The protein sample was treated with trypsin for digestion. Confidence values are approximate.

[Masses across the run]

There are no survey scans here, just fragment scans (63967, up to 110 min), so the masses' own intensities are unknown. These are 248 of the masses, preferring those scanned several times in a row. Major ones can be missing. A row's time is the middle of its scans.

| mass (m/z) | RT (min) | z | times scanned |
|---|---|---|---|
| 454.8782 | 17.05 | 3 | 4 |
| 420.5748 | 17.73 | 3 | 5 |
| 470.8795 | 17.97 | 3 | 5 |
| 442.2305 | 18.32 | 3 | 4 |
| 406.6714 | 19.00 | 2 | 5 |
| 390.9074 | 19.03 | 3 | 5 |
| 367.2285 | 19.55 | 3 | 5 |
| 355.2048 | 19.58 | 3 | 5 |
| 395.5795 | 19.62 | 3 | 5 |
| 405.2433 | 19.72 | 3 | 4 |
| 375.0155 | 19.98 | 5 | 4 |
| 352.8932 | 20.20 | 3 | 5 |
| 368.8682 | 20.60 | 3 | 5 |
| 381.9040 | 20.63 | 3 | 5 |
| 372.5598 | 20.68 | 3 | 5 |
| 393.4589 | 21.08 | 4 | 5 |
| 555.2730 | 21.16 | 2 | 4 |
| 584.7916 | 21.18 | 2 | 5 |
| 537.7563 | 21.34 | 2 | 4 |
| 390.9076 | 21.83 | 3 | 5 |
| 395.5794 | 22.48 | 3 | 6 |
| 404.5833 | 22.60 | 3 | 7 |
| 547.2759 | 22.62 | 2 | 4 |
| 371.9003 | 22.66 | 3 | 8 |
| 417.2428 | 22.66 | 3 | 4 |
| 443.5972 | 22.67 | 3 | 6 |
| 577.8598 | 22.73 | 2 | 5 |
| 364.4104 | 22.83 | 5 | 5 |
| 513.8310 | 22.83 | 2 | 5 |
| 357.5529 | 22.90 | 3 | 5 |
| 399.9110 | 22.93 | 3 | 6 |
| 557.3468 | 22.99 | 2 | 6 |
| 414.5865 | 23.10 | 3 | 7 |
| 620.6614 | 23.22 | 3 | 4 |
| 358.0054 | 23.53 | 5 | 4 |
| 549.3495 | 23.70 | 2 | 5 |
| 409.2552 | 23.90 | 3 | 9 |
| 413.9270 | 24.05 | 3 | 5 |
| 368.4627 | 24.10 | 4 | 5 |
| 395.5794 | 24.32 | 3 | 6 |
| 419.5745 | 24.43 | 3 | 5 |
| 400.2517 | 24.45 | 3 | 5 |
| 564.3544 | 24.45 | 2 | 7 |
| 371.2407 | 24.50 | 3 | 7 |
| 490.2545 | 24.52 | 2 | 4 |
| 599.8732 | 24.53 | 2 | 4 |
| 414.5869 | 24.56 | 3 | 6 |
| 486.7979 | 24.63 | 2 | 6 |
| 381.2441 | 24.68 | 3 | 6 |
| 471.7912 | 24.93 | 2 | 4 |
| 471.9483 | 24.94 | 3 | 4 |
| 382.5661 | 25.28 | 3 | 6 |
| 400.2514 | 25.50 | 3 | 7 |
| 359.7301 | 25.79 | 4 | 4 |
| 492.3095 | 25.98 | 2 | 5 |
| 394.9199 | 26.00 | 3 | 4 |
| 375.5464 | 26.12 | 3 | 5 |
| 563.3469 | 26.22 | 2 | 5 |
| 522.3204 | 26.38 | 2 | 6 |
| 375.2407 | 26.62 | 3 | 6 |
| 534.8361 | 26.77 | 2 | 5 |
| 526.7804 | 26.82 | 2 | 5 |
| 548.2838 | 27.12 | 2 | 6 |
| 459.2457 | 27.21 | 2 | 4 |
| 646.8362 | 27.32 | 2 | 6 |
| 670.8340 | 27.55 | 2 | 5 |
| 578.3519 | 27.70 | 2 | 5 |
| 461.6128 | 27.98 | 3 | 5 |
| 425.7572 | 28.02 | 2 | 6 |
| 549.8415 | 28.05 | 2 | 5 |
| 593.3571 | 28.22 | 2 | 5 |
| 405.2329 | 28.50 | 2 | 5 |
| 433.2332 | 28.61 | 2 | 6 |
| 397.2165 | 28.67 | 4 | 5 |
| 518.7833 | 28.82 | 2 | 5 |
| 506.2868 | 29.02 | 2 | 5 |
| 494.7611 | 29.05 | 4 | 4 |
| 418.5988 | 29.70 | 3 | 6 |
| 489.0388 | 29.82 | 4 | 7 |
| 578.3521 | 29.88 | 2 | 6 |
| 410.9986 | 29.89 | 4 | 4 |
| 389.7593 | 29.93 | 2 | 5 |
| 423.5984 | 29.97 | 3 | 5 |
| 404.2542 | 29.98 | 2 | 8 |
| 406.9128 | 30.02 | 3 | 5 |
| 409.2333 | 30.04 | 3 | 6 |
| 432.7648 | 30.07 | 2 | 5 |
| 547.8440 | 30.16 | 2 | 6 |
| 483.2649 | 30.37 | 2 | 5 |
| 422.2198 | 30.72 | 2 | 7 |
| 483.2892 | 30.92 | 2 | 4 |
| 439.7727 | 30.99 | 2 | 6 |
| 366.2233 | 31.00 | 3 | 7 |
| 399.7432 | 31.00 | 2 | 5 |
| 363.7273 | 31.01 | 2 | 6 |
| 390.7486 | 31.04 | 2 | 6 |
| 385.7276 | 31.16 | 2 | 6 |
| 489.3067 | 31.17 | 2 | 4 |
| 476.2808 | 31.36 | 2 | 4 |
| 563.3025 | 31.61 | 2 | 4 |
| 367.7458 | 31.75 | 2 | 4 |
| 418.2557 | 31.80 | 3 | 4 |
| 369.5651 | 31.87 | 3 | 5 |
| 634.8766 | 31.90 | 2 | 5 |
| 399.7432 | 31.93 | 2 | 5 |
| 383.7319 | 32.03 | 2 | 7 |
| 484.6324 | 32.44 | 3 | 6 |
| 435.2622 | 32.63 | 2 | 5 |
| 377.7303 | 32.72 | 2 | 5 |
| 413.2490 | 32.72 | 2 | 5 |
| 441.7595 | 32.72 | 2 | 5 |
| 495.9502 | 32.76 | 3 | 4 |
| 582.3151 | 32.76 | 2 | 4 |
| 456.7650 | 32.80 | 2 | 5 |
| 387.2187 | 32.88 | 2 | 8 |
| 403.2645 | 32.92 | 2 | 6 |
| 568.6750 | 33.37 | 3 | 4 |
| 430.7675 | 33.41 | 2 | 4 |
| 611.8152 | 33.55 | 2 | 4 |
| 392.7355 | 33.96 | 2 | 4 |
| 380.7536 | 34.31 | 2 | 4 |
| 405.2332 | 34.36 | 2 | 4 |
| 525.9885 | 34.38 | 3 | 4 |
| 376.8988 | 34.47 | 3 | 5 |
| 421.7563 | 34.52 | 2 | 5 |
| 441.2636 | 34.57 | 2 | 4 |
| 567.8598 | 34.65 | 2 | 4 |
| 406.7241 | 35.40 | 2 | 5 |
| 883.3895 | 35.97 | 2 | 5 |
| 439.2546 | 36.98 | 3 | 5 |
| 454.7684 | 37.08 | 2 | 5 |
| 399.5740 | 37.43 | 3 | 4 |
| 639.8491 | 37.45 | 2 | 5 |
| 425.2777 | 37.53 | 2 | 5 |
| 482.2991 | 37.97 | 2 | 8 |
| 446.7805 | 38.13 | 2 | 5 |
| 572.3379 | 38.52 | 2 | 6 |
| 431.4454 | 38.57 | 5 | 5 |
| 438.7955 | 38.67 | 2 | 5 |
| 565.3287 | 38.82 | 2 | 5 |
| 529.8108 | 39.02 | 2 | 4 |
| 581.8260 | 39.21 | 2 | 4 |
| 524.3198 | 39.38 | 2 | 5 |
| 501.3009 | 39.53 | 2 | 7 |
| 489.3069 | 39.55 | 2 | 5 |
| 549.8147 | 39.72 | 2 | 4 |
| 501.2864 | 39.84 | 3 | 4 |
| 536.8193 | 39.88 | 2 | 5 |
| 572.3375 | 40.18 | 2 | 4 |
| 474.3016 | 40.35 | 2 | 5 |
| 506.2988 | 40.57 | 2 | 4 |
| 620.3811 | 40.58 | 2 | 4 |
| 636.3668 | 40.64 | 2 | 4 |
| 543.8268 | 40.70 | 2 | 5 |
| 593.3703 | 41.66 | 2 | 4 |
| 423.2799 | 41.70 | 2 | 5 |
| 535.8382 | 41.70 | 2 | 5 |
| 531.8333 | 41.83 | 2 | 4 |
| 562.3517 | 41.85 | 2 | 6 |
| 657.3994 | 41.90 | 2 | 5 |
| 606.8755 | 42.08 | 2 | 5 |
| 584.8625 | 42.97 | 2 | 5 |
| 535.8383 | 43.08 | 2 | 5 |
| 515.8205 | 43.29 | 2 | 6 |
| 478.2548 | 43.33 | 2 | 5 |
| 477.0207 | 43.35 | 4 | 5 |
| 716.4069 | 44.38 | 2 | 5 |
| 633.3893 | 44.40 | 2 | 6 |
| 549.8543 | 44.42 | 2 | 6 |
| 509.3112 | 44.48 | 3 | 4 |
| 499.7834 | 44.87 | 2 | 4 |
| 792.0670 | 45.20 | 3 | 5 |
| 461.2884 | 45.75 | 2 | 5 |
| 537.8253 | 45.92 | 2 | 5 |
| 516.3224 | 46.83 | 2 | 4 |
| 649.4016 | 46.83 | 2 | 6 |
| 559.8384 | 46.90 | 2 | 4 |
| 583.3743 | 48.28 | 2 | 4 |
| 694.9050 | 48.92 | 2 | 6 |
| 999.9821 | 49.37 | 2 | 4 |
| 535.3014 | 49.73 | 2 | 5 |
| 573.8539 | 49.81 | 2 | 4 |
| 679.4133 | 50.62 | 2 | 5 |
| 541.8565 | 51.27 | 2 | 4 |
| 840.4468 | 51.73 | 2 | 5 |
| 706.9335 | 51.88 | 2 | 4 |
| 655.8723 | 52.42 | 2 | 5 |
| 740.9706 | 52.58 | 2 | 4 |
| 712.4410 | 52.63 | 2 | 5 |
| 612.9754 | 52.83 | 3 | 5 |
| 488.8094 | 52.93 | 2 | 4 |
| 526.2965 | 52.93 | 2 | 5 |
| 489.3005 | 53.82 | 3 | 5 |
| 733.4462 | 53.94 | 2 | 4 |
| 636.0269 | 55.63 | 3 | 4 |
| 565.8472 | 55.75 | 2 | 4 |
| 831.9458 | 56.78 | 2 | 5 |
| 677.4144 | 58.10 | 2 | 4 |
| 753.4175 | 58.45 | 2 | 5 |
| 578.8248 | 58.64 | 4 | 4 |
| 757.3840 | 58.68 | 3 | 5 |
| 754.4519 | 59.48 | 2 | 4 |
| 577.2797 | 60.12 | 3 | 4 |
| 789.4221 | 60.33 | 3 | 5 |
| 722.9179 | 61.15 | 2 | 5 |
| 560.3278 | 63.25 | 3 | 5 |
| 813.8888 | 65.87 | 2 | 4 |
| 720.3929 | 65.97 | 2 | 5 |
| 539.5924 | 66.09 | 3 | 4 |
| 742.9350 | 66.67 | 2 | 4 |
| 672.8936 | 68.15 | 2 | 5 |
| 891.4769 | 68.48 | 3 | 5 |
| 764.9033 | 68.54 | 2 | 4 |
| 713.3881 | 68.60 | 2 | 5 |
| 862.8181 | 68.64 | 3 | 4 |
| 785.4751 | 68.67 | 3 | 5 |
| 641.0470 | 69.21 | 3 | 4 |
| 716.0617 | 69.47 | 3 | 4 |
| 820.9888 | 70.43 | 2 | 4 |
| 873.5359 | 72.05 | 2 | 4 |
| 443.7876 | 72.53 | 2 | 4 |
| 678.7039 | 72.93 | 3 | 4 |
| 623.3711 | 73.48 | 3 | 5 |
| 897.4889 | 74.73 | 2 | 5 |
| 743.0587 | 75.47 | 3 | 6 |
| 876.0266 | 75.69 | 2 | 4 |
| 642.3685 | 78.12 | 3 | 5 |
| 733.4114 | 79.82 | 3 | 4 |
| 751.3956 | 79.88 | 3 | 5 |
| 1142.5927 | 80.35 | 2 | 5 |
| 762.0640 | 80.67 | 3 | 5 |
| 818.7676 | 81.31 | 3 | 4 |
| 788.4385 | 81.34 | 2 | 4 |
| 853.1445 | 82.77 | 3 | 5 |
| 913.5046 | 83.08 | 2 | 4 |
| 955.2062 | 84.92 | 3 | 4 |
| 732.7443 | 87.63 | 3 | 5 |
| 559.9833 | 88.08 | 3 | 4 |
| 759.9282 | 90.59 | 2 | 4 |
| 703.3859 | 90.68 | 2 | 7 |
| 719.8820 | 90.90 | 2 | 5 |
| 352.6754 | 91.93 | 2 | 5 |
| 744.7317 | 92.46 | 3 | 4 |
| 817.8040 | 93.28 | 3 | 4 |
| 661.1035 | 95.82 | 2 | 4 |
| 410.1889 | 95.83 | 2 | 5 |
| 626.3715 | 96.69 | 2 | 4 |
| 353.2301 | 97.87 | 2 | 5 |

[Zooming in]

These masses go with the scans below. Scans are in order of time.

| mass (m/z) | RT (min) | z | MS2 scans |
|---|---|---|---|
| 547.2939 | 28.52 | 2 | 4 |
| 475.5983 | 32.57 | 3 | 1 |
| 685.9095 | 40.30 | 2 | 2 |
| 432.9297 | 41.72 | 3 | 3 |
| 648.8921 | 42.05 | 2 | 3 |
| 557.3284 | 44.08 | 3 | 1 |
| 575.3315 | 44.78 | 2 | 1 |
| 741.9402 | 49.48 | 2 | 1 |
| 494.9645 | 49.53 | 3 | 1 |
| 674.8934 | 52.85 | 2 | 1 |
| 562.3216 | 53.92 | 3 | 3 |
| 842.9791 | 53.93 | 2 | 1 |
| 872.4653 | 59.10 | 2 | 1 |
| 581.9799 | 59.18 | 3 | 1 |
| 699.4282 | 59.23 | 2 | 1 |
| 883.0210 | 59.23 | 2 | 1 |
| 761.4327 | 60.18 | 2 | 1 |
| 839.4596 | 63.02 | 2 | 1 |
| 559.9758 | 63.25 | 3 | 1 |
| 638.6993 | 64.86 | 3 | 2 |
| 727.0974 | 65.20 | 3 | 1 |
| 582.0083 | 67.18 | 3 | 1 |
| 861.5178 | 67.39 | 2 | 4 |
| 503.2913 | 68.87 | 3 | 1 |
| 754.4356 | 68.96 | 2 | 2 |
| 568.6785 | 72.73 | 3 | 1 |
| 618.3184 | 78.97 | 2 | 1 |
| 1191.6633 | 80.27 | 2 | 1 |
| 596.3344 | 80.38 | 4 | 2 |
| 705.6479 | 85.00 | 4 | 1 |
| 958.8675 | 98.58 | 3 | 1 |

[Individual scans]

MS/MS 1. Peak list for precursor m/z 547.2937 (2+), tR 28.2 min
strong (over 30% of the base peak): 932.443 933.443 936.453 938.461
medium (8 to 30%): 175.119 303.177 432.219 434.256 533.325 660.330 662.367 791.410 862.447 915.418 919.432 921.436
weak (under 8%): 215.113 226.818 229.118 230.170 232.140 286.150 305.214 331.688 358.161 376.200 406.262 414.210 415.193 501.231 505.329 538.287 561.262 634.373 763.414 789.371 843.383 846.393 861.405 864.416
Ion assignments:
- y3, 303.18
- b4, 791.41
- y6, 660.33
- b3, 662.37
- y4, 432.22
- y1, 175.12
- b1, 434.26
- b2, 533.33
- b5, 862.45
- y2-17, 215.11
- y3-17, 286.15
- a4, 763.41
- y5, 561.26
- precursor-18^2, 538.29
- a3, 634.37
- a1, 406.26
- y4-17, 415.19
- y2, 232.14
- int. VEE, 358.16
- tag ion, 305.21
- y4-18, 414.21
- a2, 505.33
Possible sequences:
1. (+304.21)-EVEEAGR [very high]

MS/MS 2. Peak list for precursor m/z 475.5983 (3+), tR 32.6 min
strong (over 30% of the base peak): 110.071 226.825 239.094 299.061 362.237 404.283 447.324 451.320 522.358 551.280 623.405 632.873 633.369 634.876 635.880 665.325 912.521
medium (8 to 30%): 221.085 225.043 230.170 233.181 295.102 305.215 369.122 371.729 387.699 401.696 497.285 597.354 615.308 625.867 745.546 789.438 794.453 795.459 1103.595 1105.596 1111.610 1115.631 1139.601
Ion assignments:
- b3, 665.33
- Imm-H, 110.07
- y1, 451.32
- y2, 522.36
- b2, 551.28
- y3, 623.41
- tag ion, 305.22
- y4-18^2, 371.73
- b4^2, 401.70
Possible sequences:
1. (+304.21)-MDNHTAK(+304.21) [moderate]

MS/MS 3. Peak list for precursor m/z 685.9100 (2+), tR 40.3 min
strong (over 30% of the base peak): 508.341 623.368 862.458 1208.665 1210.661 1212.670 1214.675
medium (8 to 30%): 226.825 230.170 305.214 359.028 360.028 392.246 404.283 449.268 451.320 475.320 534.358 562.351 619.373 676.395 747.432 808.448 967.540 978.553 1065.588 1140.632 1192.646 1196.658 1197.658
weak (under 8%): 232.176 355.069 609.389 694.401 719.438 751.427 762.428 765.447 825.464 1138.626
Ion assignments:
- y2, 508.34
- tag ion, 305.21
- y1, 451.32
- y7, 967.54
- b1, 404.28
- b2, 475.32
- b5, 762.43
- y3, 609.39
- y5, 825.46
Possible sequences:
1. (+304.21)-VAASETGK(+304.21) [very high]
Probably co-isolated: (+304.21)-SGIGGADGK(+304.21) (2+, m/z 685.40): b2 449.27, b3 562.35, b4 619.37, y3 623.37, b5 676.40, y4 694.40, b6 747.43, y5 751.43, y6 808.45, b7 862.46, y8 978.55

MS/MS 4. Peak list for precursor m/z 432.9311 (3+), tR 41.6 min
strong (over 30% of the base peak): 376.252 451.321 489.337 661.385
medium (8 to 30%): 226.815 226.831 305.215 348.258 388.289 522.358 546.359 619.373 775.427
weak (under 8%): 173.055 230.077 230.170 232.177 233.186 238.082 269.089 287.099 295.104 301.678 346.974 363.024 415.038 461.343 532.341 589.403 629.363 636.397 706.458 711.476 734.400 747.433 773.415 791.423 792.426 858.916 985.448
Ion assignments:
- b1, 376.25
- y1, 451.32
- b2, 489.34
- b4, 661.39
- tag ion, 305.22
- b3, 546.36
- a1, 348.26
- y2, 522.36
- y3-17, 619.37
- b5, 775.43
- a2, 461.34
- int. GD, 173.06
- int. DN, 230.08
- y5-17, 791.42
- int. GDN, 287.10
- y4-17, 734.40
- a5, 747.43
- y3, 636.40
Possible sequences:
1. (+304.21)-AIGDNAK(+304.21) [very high]

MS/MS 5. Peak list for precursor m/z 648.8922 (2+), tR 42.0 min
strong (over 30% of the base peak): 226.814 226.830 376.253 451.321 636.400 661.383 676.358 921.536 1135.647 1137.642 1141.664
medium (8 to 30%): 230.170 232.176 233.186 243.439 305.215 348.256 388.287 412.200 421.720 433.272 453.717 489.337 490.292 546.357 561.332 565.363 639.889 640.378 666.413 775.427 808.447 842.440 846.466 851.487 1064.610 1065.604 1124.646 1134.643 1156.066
Same neutral mass as scan 4, in a different charge state and at about the same time. The peaks in common include scan 4's b1, b2, b3, b4, b5, y1 and y3.
Ion assignments:
- b1, 376.25
- y1, 451.32
- y3, 636.40
- b4, 661.38
- y6, 921.54
- tag ion, 305.22
- b5, 775.43
- b2, 489.34
- b6, 846.47
- y5, 808.45
- precursor-18^2, 639.89
- precursor-17^2, 640.38
- b3, 546.36
- a1, 348.26
Possible sequences:
1. (+304.21)-AIGDNAK(+304.21) [very high]
Probably co-isolated: (+304.21)-GAGADM(+15.99)TVANATNK(+304.21) (3+, m/z 649.01): b2 433.27, b3 490.29, b4 561.33, y2 565.36, y3 666.41, b5 676.36, y5 851.49

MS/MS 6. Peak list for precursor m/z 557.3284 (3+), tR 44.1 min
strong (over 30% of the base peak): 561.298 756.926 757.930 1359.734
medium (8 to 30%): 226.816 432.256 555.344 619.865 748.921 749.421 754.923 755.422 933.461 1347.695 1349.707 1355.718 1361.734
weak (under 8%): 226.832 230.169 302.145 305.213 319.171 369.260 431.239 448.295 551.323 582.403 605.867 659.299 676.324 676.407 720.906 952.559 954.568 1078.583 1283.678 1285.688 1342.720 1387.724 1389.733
Ion assignments:
- y5, 561.30
- y4, 432.26
- b5^2, 555.34
- b6^2, 619.87
- y9, 933.46
- y3-17, 302.15
- b3^2, 448.30
- precursor-18^3, 551.32
- y6, 676.32
- b7^2, 676.41
- y3, 319.17
- y6-17, 659.30
- b1^2, 369.26
- tag ion, 305.21
Possible sequences:
1. (+304.21)-K(+304.21)GTVDELGSR [very high]

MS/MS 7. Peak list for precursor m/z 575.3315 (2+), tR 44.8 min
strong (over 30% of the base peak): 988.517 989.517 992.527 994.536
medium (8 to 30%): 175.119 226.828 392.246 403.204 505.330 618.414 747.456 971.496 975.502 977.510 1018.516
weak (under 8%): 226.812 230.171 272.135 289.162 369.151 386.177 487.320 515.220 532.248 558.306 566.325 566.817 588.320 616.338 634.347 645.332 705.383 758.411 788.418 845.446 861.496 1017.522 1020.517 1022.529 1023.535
Ion assignments:
- y3, 403.20
- b2, 505.33
- b3, 618.41
- b4, 747.46
- y1, 175.12
- b1, 392.25
- y3-17, 386.18
- b5, 861.50
- precursor-17^2, 566.82
- y5, 645.33
- y2-17, 272.14
- y6, 758.41
- y4, 532.25
- precursor-18^2, 566.33
- y2, 289.16
- y4-17, 515.22
- b2-18, 487.32
Possible sequences:
1. (+304.21)-SLLENNR [very high]

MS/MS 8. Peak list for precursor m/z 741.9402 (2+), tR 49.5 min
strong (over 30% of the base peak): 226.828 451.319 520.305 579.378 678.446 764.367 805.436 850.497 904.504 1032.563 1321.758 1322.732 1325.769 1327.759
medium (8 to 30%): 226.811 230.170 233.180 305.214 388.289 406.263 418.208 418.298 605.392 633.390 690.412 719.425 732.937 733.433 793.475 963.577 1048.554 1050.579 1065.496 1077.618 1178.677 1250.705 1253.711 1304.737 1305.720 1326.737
Ion assignments:
- b5, 805.44
- y3, 678.45
- y1, 451.32
- y5, 850.50
- b6, 904.50
- y2, 579.38
- b7, 1032.56
- b2, 520.31
- b3, 633.39
- tag ion, 305.21
- precursor-17^2, 733.43
- b1, 406.26
- a3, 605.39
- y7, 1077.62
- y6, 963.58
- y4, 793.48
- precursor-18^2, 732.94
- b4, 690.41
Possible sequences:
1. (+304.21)-TNLGDVQK(+304.21) [very high]

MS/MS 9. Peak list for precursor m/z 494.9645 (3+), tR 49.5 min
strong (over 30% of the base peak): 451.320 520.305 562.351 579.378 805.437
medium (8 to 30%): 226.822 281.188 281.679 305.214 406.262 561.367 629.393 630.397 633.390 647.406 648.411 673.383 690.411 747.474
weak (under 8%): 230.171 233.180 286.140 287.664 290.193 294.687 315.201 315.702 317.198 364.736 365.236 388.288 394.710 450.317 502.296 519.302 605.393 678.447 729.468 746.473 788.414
The same neutral mass as scan 8, at another charge and at about the same time. Recurring here: that scan's b1, b2, b3, b4, b5, y1, y2 and y3.
Ion assignments:
- b2, 520.31
- b5, 805.44
- y1, 451.32
- y2, 579.38
- y2-17, 562.35
- tag ion, 305.21
- b3, 633.39
- b1, 406.26
- y2-17^2, 281.68
- y2-18, 561.37
- b4, 690.41
- b4-17, 673.38
- a3, 605.39
- b2-18, 502.30
- y3, 678.45
- y2^2, 290.19
- b5-17, 788.41
- int. LGD, 286.14
Possible sequences:
1. (+304.21)-TNLGDVQK(+304.21) [very high]

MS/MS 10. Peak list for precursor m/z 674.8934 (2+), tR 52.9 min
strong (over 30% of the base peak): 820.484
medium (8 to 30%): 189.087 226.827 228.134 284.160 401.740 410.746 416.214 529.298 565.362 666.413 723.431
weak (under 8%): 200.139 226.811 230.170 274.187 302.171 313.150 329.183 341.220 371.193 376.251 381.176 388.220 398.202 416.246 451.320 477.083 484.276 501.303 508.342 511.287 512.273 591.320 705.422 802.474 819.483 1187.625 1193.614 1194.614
Ion assignments:
- y6, 820.48
- b4, 416.21
- y6^2, 410.75
- b3-18, 284.16
- int. LN, 228.13
- y5, 723.43
- y3, 565.36
- b5, 529.30
- b2, 189.09
- y6-18^2, 401.74
- y4, 666.41
- y1, 451.32
- b4-18, 398.20
- y2, 508.34
- int. LN-28, 200.14
- y6-18, 802.47
- b3, 302.17
- int. TLN, 329.18
- a5, 501.30
- b5-17, 512.27
- y5-18, 705.42
- a4, 388.22
- b5-18, 511.29
- int. LNI, 341.22
- int. PGTG, 313.15
Possible sequences:
1. STLNIPGTGGK(+304.21) [very high]

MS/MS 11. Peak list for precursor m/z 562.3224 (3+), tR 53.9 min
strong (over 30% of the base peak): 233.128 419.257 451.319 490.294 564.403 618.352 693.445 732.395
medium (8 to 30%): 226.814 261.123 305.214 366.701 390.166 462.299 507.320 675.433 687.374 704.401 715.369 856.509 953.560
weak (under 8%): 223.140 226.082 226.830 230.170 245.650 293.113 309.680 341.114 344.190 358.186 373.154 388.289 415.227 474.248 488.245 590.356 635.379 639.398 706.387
Ion assignments:
- b4, 732.40
- y1, 451.32
- b3, 618.35
- y2, 564.40
- b1, 419.26
- y3, 693.45
- b2, 490.29
- int. PY-28, 233.13
- int. PYE, 390.17
- int. PY, 261.12
- y4, 856.51
- y3-18, 675.43
- a4, 704.40
- y5, 953.56
- tag ion, 305.21
- b4-17, 715.37
- a2, 462.30
- a3, 590.36
- int. YE, 293.11
Possible sequences:
1. (+304.21)-NAQNPYELK(+304.21) [very high]

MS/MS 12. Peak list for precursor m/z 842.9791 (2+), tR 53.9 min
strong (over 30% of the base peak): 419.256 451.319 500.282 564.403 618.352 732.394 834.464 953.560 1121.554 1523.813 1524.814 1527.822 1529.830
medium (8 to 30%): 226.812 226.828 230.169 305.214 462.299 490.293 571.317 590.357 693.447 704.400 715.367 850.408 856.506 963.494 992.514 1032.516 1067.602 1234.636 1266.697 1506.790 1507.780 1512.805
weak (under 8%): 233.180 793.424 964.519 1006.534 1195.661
Same neutral mass as scan 11, in a different charge state and at about the same time. Recurring here: scan 11's b2, b3, b4, y1, y2, y3, y4 and y5.
Ion assignments:
- y5, 953.56
- b4, 732.39
- y1, 451.32
- b3, 618.35
- b7, 1121.55
- b1, 419.26
- precursor-17^2, 834.46
- y2, 564.40
- y3, 693.45
- b8, 1234.64
- y6, 1067.60
- b2, 490.29
- b6, 992.51
- a4, 704.40
- y8, 1266.70
- tag ion, 305.21
- y4, 856.51
- a2, 462.30
- a3, 590.36
- b4-17, 715.37
- a6, 964.52
- y7, 1195.66
Possible sequences:
1. (+304.21)-NAQNPYELK(+304.21) [very high]

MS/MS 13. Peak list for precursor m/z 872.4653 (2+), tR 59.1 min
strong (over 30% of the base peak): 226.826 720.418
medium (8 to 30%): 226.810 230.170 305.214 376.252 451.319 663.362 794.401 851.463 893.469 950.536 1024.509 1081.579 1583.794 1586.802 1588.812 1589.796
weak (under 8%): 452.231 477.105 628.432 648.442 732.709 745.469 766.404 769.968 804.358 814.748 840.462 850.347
Ion assignments:
- y4, 720.42
- y1, 451.32
- b6, 893.47
- b5, 794.40
- b7, 1024.51
- y5, 851.46
- b4, 663.36
- tag ion, 305.21
- y7, 1081.58
- b1, 376.25
- y6, 950.54
- a5, 766.40
Possible sequences:
1. (+304.21)-AGTEMVMPGDK(+304.21) [very high]

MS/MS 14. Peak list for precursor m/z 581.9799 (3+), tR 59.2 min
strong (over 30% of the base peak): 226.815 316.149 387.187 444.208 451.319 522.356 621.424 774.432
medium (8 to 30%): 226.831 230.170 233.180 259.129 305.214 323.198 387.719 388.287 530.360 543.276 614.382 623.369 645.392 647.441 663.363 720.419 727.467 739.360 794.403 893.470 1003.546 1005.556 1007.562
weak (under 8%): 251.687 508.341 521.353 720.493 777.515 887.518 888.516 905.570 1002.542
The same neutral mass as scan 13, at another charge and at about the same time. Shared peaks include scan 13's b4, b5, b6, y1 and y4.
Ion assignments:
- y1, 451.32
- b5, 794.40
- y3, 623.37
- y4, 720.42
- b4, 663.36
- tag ion, 305.21
- b6, 893.47
Possible sequences:
1. (+304.21)-AGTEMVMPGDK(+304.21) [very high]

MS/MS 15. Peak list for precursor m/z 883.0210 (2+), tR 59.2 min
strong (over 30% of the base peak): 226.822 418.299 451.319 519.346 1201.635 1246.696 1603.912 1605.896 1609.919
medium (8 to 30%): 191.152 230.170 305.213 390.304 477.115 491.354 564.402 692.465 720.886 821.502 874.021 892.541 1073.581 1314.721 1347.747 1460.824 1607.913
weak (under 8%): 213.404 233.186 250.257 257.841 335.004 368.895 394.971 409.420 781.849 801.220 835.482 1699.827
Ion assignments:
- b2, 519.35
- b1, 418.30
- y1, 451.32
- y8, 1246.70
- b8, 1201.64
- y5, 892.54
- y9, 1347.75
- y2, 564.40
- b7, 1073.58
- y3, 692.47
- y4, 821.50
- b9, 1314.72
- precursor-18^2, 874.02
- tag ion, 305.21
- a1, 390.30
- a2, 491.35
Possible sequences:
1. (+304.21)-LTPEQAEQIK(+304.21) [very high]

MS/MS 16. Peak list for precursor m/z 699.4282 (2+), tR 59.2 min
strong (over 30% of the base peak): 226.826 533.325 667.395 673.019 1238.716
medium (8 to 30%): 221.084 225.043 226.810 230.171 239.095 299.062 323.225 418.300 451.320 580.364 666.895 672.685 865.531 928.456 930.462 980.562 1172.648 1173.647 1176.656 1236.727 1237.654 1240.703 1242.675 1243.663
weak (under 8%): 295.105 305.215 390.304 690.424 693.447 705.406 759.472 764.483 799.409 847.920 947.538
Ion assignments:
- b2, 533.33
- y5, 865.53
- y6, 980.56
- y1, 451.32
- b1, 418.30
- y2, 580.36
- tag ion, 305.22
- a1, 390.30
- b6, 947.54
- y3, 693.45
- precursor-18^2, 690.42
- y4, 764.48
- b4, 705.41
Possible sequences:
1. (+304.21)-IDTAIEK(+304.21) [very high]

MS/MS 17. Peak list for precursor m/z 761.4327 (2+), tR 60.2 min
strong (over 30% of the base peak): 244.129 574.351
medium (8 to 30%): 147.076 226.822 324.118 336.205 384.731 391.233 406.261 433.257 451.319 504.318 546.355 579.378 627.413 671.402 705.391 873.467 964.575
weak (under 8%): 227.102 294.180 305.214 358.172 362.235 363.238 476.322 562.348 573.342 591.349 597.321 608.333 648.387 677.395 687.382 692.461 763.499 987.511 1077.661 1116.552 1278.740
Ion assignments:
- b3, 574.35
- y2, 244.13
- b1, 406.26
- int. PPPV, 391.23
- a3, 546.36
- int. PPPVL, 504.32
- y1, 147.08
- b7, 964.58
- b4, 671.40
- y2-17, 227.10
- int. PPPVLS, 591.35
- tag ion, 305.21
- b10, 1278.74
- y3, 358.17
- int. PPV, 294.18
- b8, 1077.66
Possible sequences:
1. (+304.21)-TPAPPPVLSNPQ [very high]
Probably co-isolated: (+304.21)-EYYLNEQM(+15.99)QAIQK(+304.21) (3+, m/z 761.40): y1 451.32, y2 579.38, b2 597.32, y3 692.46, y4 763.50, b4 873.47, b5 987.51, b6 1116.55

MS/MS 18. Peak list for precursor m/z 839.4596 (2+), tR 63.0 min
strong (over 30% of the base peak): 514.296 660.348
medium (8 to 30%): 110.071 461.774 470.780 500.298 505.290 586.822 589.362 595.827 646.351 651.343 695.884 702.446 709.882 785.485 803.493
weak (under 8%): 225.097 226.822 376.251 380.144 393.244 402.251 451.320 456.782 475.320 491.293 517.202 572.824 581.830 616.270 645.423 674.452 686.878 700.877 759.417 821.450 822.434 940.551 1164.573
Ion assignments:
- b9^2, 660.35
- b7^2, 514.30
- b10^2, 709.88
- b7-18^2, 505.29
- b5, 803.49
- b8-18^2, 586.82
- b6^2, 470.78
- b8^2, 595.83
- b4, 702.45
- b6-18^2, 461.77
- b3, 589.36
- Imm-H, 110.07
- b5-18, 785.49
- int. HSYE, 517.20
- b10-18^2, 700.88
- b6, 940.55
- b1, 376.25
- b11^2, 759.42
- b2, 475.32
- a4, 674.45
- int. HS, 225.10
- int. SYE, 380.14
Possible sequences:
1. (+304.21)-AVNITHSYEVVAA [very high]

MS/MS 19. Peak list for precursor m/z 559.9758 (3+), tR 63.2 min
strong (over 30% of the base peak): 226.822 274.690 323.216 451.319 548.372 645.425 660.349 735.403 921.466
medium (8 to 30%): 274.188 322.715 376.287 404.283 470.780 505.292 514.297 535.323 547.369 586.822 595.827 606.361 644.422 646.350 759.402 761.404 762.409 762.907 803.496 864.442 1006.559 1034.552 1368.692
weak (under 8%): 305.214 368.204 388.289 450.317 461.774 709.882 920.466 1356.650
Same neutral mass as scan 18, at another charge and at about the same time. The peaks in common include scan 18's b5, b6^2, b7^2, b8^2, b9^2 and b10^2.
Ion assignments:
- b9^2, 660.35
- b7^2, 514.30
- b7-18^2, 505.29
- b5, 803.50
- b6^2, 470.78
- b8-18^2, 586.82
- b8^2, 595.83
- tag ion, 305.21
- b10^2, 709.88
- b6-18^2, 461.77
Possible sequences:
1. (+304.21)-AVNITHSYEVVAA [very high]
Probably co-isolated: (+304.21)-VMAEEGLPPK(+304.21) (3+, m/z 560.33): y1 451.32, b2 535.32, y2 548.37, b3 606.36, y3 645.43, b4 735.40, b5 864.44, b6 921.47, b7 1034.55

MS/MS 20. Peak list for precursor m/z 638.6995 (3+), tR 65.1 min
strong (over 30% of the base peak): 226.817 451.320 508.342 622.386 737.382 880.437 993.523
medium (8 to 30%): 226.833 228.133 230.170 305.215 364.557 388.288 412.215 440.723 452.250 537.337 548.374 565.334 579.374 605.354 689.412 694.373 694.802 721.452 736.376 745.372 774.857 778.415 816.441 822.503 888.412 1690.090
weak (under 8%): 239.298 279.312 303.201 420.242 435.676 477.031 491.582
Ion assignments:
- b5, 880.44
- y1, 451.32
- y3, 622.39
- y2, 508.34
- b6, 993.52
- b2, 565.33
- tag ion, 305.22
- b1, 452.25
- y5, 822.50
- b5-64, 816.44
- y4, 721.45
- y3-17, 605.35
- b3, 694.37
- a2, 537.34
Possible sequences:
1. (+304.21)-M(+15.99)IEEGLVTVNGK(+304.21) [very high]

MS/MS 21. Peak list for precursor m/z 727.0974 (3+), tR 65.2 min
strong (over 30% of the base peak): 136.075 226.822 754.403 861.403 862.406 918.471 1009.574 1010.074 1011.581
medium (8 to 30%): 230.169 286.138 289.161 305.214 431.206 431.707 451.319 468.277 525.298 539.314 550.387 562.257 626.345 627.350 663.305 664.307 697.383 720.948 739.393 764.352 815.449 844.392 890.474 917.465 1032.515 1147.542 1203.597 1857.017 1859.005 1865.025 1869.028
Ion assignments:
- Imm-Y, 136.08
- y1, 451.32
- b9^2, 815.45
- y2, 550.39
- y7^2, 720.95
- b4, 739.39
- tag ion, 305.21
- b2, 525.30
Possible sequences:
1. (+304.21)-GYVDTLK(+304.21)EDVK(+304.21) [high]

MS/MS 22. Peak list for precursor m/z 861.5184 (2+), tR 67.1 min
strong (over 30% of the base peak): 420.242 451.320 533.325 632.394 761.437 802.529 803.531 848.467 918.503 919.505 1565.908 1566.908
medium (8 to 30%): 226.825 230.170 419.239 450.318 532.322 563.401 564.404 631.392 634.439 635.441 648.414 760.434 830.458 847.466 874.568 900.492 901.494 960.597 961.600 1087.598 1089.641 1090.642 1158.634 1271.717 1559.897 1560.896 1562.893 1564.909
Ion assignments:
- y5, 803.53
- b6, 919.51
- y1, 451.32
- b1, 420.24
- b4, 761.44
- b3, 632.39
- b5, 848.47
- b2, 533.33
- b6-18, 901.49
- y2, 564.40
- y3, 635.44
- y8, 1090.64
- y7, 961.60
- y6, 874.57
- b9, 1158.63
- b8, 1087.60
- b10, 1271.72
- b5-18, 830.46
Possible sequences:
1. (+304.21)-DLVESAPAALK(+304.21) [very high]

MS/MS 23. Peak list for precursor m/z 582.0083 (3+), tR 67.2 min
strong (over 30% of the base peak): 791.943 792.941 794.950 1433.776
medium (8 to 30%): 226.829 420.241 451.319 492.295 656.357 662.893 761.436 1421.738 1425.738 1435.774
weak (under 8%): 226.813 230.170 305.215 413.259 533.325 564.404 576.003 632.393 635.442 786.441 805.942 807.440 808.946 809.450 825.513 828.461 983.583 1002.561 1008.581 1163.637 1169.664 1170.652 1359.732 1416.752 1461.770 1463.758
Ion assignments: no assignments
Possible sequences: no reliable match

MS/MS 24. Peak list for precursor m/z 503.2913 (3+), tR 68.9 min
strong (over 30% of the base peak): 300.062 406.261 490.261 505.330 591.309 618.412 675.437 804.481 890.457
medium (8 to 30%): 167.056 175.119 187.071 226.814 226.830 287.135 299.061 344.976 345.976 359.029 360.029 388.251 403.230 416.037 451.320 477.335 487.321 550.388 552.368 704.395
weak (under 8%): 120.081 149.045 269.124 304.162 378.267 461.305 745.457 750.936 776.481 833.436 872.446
Ion assignments:
- b2, 505.33
- y5, 591.31
- b1, 406.26
- b5, 804.48
- b4, 675.44
- y4, 490.26
- b3, 618.41
- y8, 890.46
- y6, 704.40
- a2, 477.34
- y1, 175.12
- int. GE, 187.07
- y2-17, 287.14
- b2-18, 487.32
- y3, 403.23
- y8-18, 872.45
- y7, 833.44
- y2, 304.16
- a1, 378.27
- a5, 776.48
Possible sequences:
1. (+304.21)-TVIGEITSVER [very high]

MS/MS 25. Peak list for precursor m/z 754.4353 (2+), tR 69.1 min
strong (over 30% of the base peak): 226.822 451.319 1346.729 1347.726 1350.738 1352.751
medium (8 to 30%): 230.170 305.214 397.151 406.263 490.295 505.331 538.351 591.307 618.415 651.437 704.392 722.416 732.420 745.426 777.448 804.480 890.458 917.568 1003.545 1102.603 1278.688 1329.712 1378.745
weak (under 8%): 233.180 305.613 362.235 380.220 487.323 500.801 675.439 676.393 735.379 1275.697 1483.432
Same neutral mass as scan 24, at another charge and at about the same time. The peaks in common include scan 24's b1, b2, b3, b4, b5, y5, y6 and y8.
Ion assignments:
- y10, 1102.60
- y8, 890.46
- b5, 804.48
- b2, 505.33
- y9, 1003.55
- b3, 618.42
- b1, 406.26
- precursor-18^2, 745.43
- tag ion, 305.21
- y6, 704.39
- b6, 917.57
- y5, 591.31
- b4, 675.44
- b2-18, 487.32
Possible sequences:
1. (+304.21)-TVIGEITSVER [very high]

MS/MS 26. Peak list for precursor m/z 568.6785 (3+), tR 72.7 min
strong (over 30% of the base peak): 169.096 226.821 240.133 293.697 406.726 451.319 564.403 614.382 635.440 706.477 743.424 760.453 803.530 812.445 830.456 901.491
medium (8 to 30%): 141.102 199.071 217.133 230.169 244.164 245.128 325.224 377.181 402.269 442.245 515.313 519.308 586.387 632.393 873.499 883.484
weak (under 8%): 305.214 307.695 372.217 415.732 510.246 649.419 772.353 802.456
Relative to scan 22, this peptide measures about 18.01 Da lighter. Shared peaks include that scan's y1, y2, y3 and y5. Moved by the same mass: that scan's b2 to 515.31, b3 to 614.38, b4 to 743.42, b5 to 830.46, b6 to 901.49.
Ion assignments:
- y1, 451.32
- b3, 614.38
- b4, 743.42
- y2, 564.40
- y3, 635.44
- b5-18, 812.45
- b6, 901.49
- y5, 803.53
- b5, 830.46
- y4, 706.48
- int. APA, 240.13
- int. AP, 169.10
- a3, 586.39
- y5^2, 402.27
- b6-18, 883.48
- int. AP-28, 141.10
- b2, 515.31
- a6, 873.50
- a5, 802.46
- tag ion, 305.21
Possible sequences:
1. (+304.21)-D(-18.01)LVESAPAALK(+304.21) [high]

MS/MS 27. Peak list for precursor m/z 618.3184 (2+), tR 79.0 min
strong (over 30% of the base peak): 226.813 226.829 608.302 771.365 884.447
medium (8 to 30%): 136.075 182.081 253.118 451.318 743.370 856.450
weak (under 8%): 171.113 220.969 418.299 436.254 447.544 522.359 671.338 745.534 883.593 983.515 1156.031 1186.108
Ion assignments:
- b4, 771.37
- b3, 608.30
- b5, 884.45
- y1, 182.08
- Imm-Y, 136.08
- a5, 856.45
- y2, 253.12
- a4, 743.37
- b6, 983.52
- int. VA, 171.11
- b1, 436.25
Possible sequences:
1. (+304.21)-MGDYIVAY [very high]

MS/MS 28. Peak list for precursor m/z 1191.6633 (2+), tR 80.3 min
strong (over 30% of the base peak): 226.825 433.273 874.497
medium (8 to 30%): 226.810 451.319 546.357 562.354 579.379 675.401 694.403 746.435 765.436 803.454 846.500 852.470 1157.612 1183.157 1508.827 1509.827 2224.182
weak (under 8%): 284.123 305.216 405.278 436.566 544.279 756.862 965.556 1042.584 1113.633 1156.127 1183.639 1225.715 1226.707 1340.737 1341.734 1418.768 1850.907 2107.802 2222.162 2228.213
Ion assignments:
- b6, 874.50
- b1, 433.27
- y2, 579.38
- b3, 675.40
- b4, 746.44
- b5, 803.45
- b2, 546.36
- y5, 852.47
- y1, 451.32
- y11 13C, 1509.83
- y11, 1508.83
- y3, 694.40
- precursor-17^2, 1183.16
- b9, 1157.61
- a6, 846.50
- y2-17, 562.35
- y4, 765.44
- y6, 965.56
- tag ion, 305.22
- int. PADLF, 544.28
- a1, 405.28
- b8, 1042.58
- int. PAD, 284.12
- y9 13C, 1341.73
- y8, 1225.72
- y9, 1340.74
Possible sequences:
1. (+304.21)-QIEAGAPADLFISADQK(+304.21) [very high]

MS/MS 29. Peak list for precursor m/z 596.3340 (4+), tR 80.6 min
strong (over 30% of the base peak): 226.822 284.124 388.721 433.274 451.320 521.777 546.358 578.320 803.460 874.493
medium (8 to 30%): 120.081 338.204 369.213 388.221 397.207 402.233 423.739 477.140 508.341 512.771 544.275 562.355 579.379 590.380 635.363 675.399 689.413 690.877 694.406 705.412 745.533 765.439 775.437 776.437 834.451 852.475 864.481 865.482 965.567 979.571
Same neutral mass as scan 28, at another charge and at about the same time. The peaks in common include scan 28's b5, b6, y1, y2, y3, y4, y5 and y6.
Ion assignments:
- y1, 451.32
- b1, 433.27
- int. PAD, 284.12
- b2, 546.36
- b6, 874.49
- b5, 803.46
- b3, 675.40
- y5, 852.48
- y3, 694.41
- int. PADL, 397.21
- int. PADLF, 544.28
- y2, 579.38
- y4, 765.44
- Imm-F, 120.08
- y2-17, 562.36
- y6, 965.57
Possible sequences:
1. (+304.21)-QIEAGAPADLFISADQK(+304.21) [very high]

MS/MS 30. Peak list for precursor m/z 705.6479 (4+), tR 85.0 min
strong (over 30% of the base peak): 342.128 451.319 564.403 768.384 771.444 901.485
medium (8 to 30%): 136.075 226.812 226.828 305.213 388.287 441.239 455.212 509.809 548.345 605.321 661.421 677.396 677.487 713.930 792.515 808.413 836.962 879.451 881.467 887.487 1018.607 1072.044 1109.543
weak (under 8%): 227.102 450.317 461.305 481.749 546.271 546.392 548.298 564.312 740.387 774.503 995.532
Ion assignments:
- y1, 451.32
- y2, 564.40
- b5, 768.38
- b11^2, 901.49
- b9^2, 771.44
- int. PED, 342.13
- b6, 881.47
- b4, 605.32
- b8^2, 713.93
- y6, 1018.61
- y3, 677.49
- int. LK(+304.21)D, 661.42
- b10^2, 836.96
- y4, 792.52
- b14^2, 1072.04
- y6^2, 509.81
- int. PEDL, 455.21
- Imm-Y, 136.08
- int. K(+304.21)DME, 808.41
- tag ion, 305.21
- b3, 548.30
- int. EP, 227.10
- a5, 740.39
- y4-18, 774.50
- y2-18, 546.39
Possible sequences:
1. (+304.21)-GADGYLLK(+304.21)DMEPEDLLK(+304.21) [very high]

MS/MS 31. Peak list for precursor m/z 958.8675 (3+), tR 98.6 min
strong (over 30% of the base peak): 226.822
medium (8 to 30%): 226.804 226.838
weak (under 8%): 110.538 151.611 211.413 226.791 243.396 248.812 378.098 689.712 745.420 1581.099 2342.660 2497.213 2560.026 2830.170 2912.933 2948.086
Ion assignments: no assignments
Possible sequences: unknown

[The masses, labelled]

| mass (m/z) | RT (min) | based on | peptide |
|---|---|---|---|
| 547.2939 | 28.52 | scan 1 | (+304.21)-EVEEAGR |
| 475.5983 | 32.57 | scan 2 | (+304.21)-MDNHTAK(+304.21) (uncertain) |
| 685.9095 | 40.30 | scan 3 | (+304.21)-VAASETGK(+304.21) |
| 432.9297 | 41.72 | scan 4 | (+304.21)-AIGDNAK(+304.21) |
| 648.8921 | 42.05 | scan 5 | (+304.21)-AIGDNAK(+304.21) |
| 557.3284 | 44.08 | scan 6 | (+304.21)-K(+304.21)GTVDELGSR |
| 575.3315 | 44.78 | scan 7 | (+304.21)-SLLENNR |
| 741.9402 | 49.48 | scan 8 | (+304.21)-TNLGDVQK(+304.21) |
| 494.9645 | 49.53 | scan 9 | (+304.21)-TNLGDVQK(+304.21) |
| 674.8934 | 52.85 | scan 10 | STLNIPGTGGK(+304.21) |
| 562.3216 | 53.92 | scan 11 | (+304.21)-NAQNPYELK(+304.21) |
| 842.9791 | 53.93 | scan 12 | (+304.21)-NAQNPYELK(+304.21) |
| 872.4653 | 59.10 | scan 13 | (+304.21)-AGTEMVMPGDK(+304.21) |
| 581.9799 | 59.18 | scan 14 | (+304.21)-AGTEMVMPGDK(+304.21) |
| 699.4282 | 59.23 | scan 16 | (+304.21)-IDTAIEK(+304.21) |
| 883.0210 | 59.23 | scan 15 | (+304.21)-LTPEQAEQIK(+304.21) |
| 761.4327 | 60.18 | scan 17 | (+304.21)-TPAPPPVLSNPQ |
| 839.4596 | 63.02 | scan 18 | (+304.21)-AVNITHSYEVVAA |
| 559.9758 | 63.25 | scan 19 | (+304.21)-AVNITHSYEVVAA |
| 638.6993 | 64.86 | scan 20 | (+304.21)-M(+15.99)IEEGLVTVNGK(+304.21) |
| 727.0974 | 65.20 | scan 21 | (+304.21)-GYVDTLK(+304.21)EDVK(+304.21) |
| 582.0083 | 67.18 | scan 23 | unassigned |
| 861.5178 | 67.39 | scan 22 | (+304.21)-DLVESAPAALK(+304.21) |
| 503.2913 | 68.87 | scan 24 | (+304.21)-TVIGEITSVER |
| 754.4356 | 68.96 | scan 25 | (+304.21)-TVIGEITSVER |
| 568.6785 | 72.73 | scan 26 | (+304.21)-D(-18.01)LVESAPAALK(+304.21) |
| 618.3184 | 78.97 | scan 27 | (+304.21)-MGDYIVAY |
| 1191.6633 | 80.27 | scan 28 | (+304.21)-QIEAGAPADLFISADQK(+304.21) |
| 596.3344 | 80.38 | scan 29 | (+304.21)-QIEAGAPADLFISADQK(+304.21) |
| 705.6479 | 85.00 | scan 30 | (+304.21)-GADGYLLK(+304.21)DMEPEDLLK(+304.21) |
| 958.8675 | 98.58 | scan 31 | unassigned |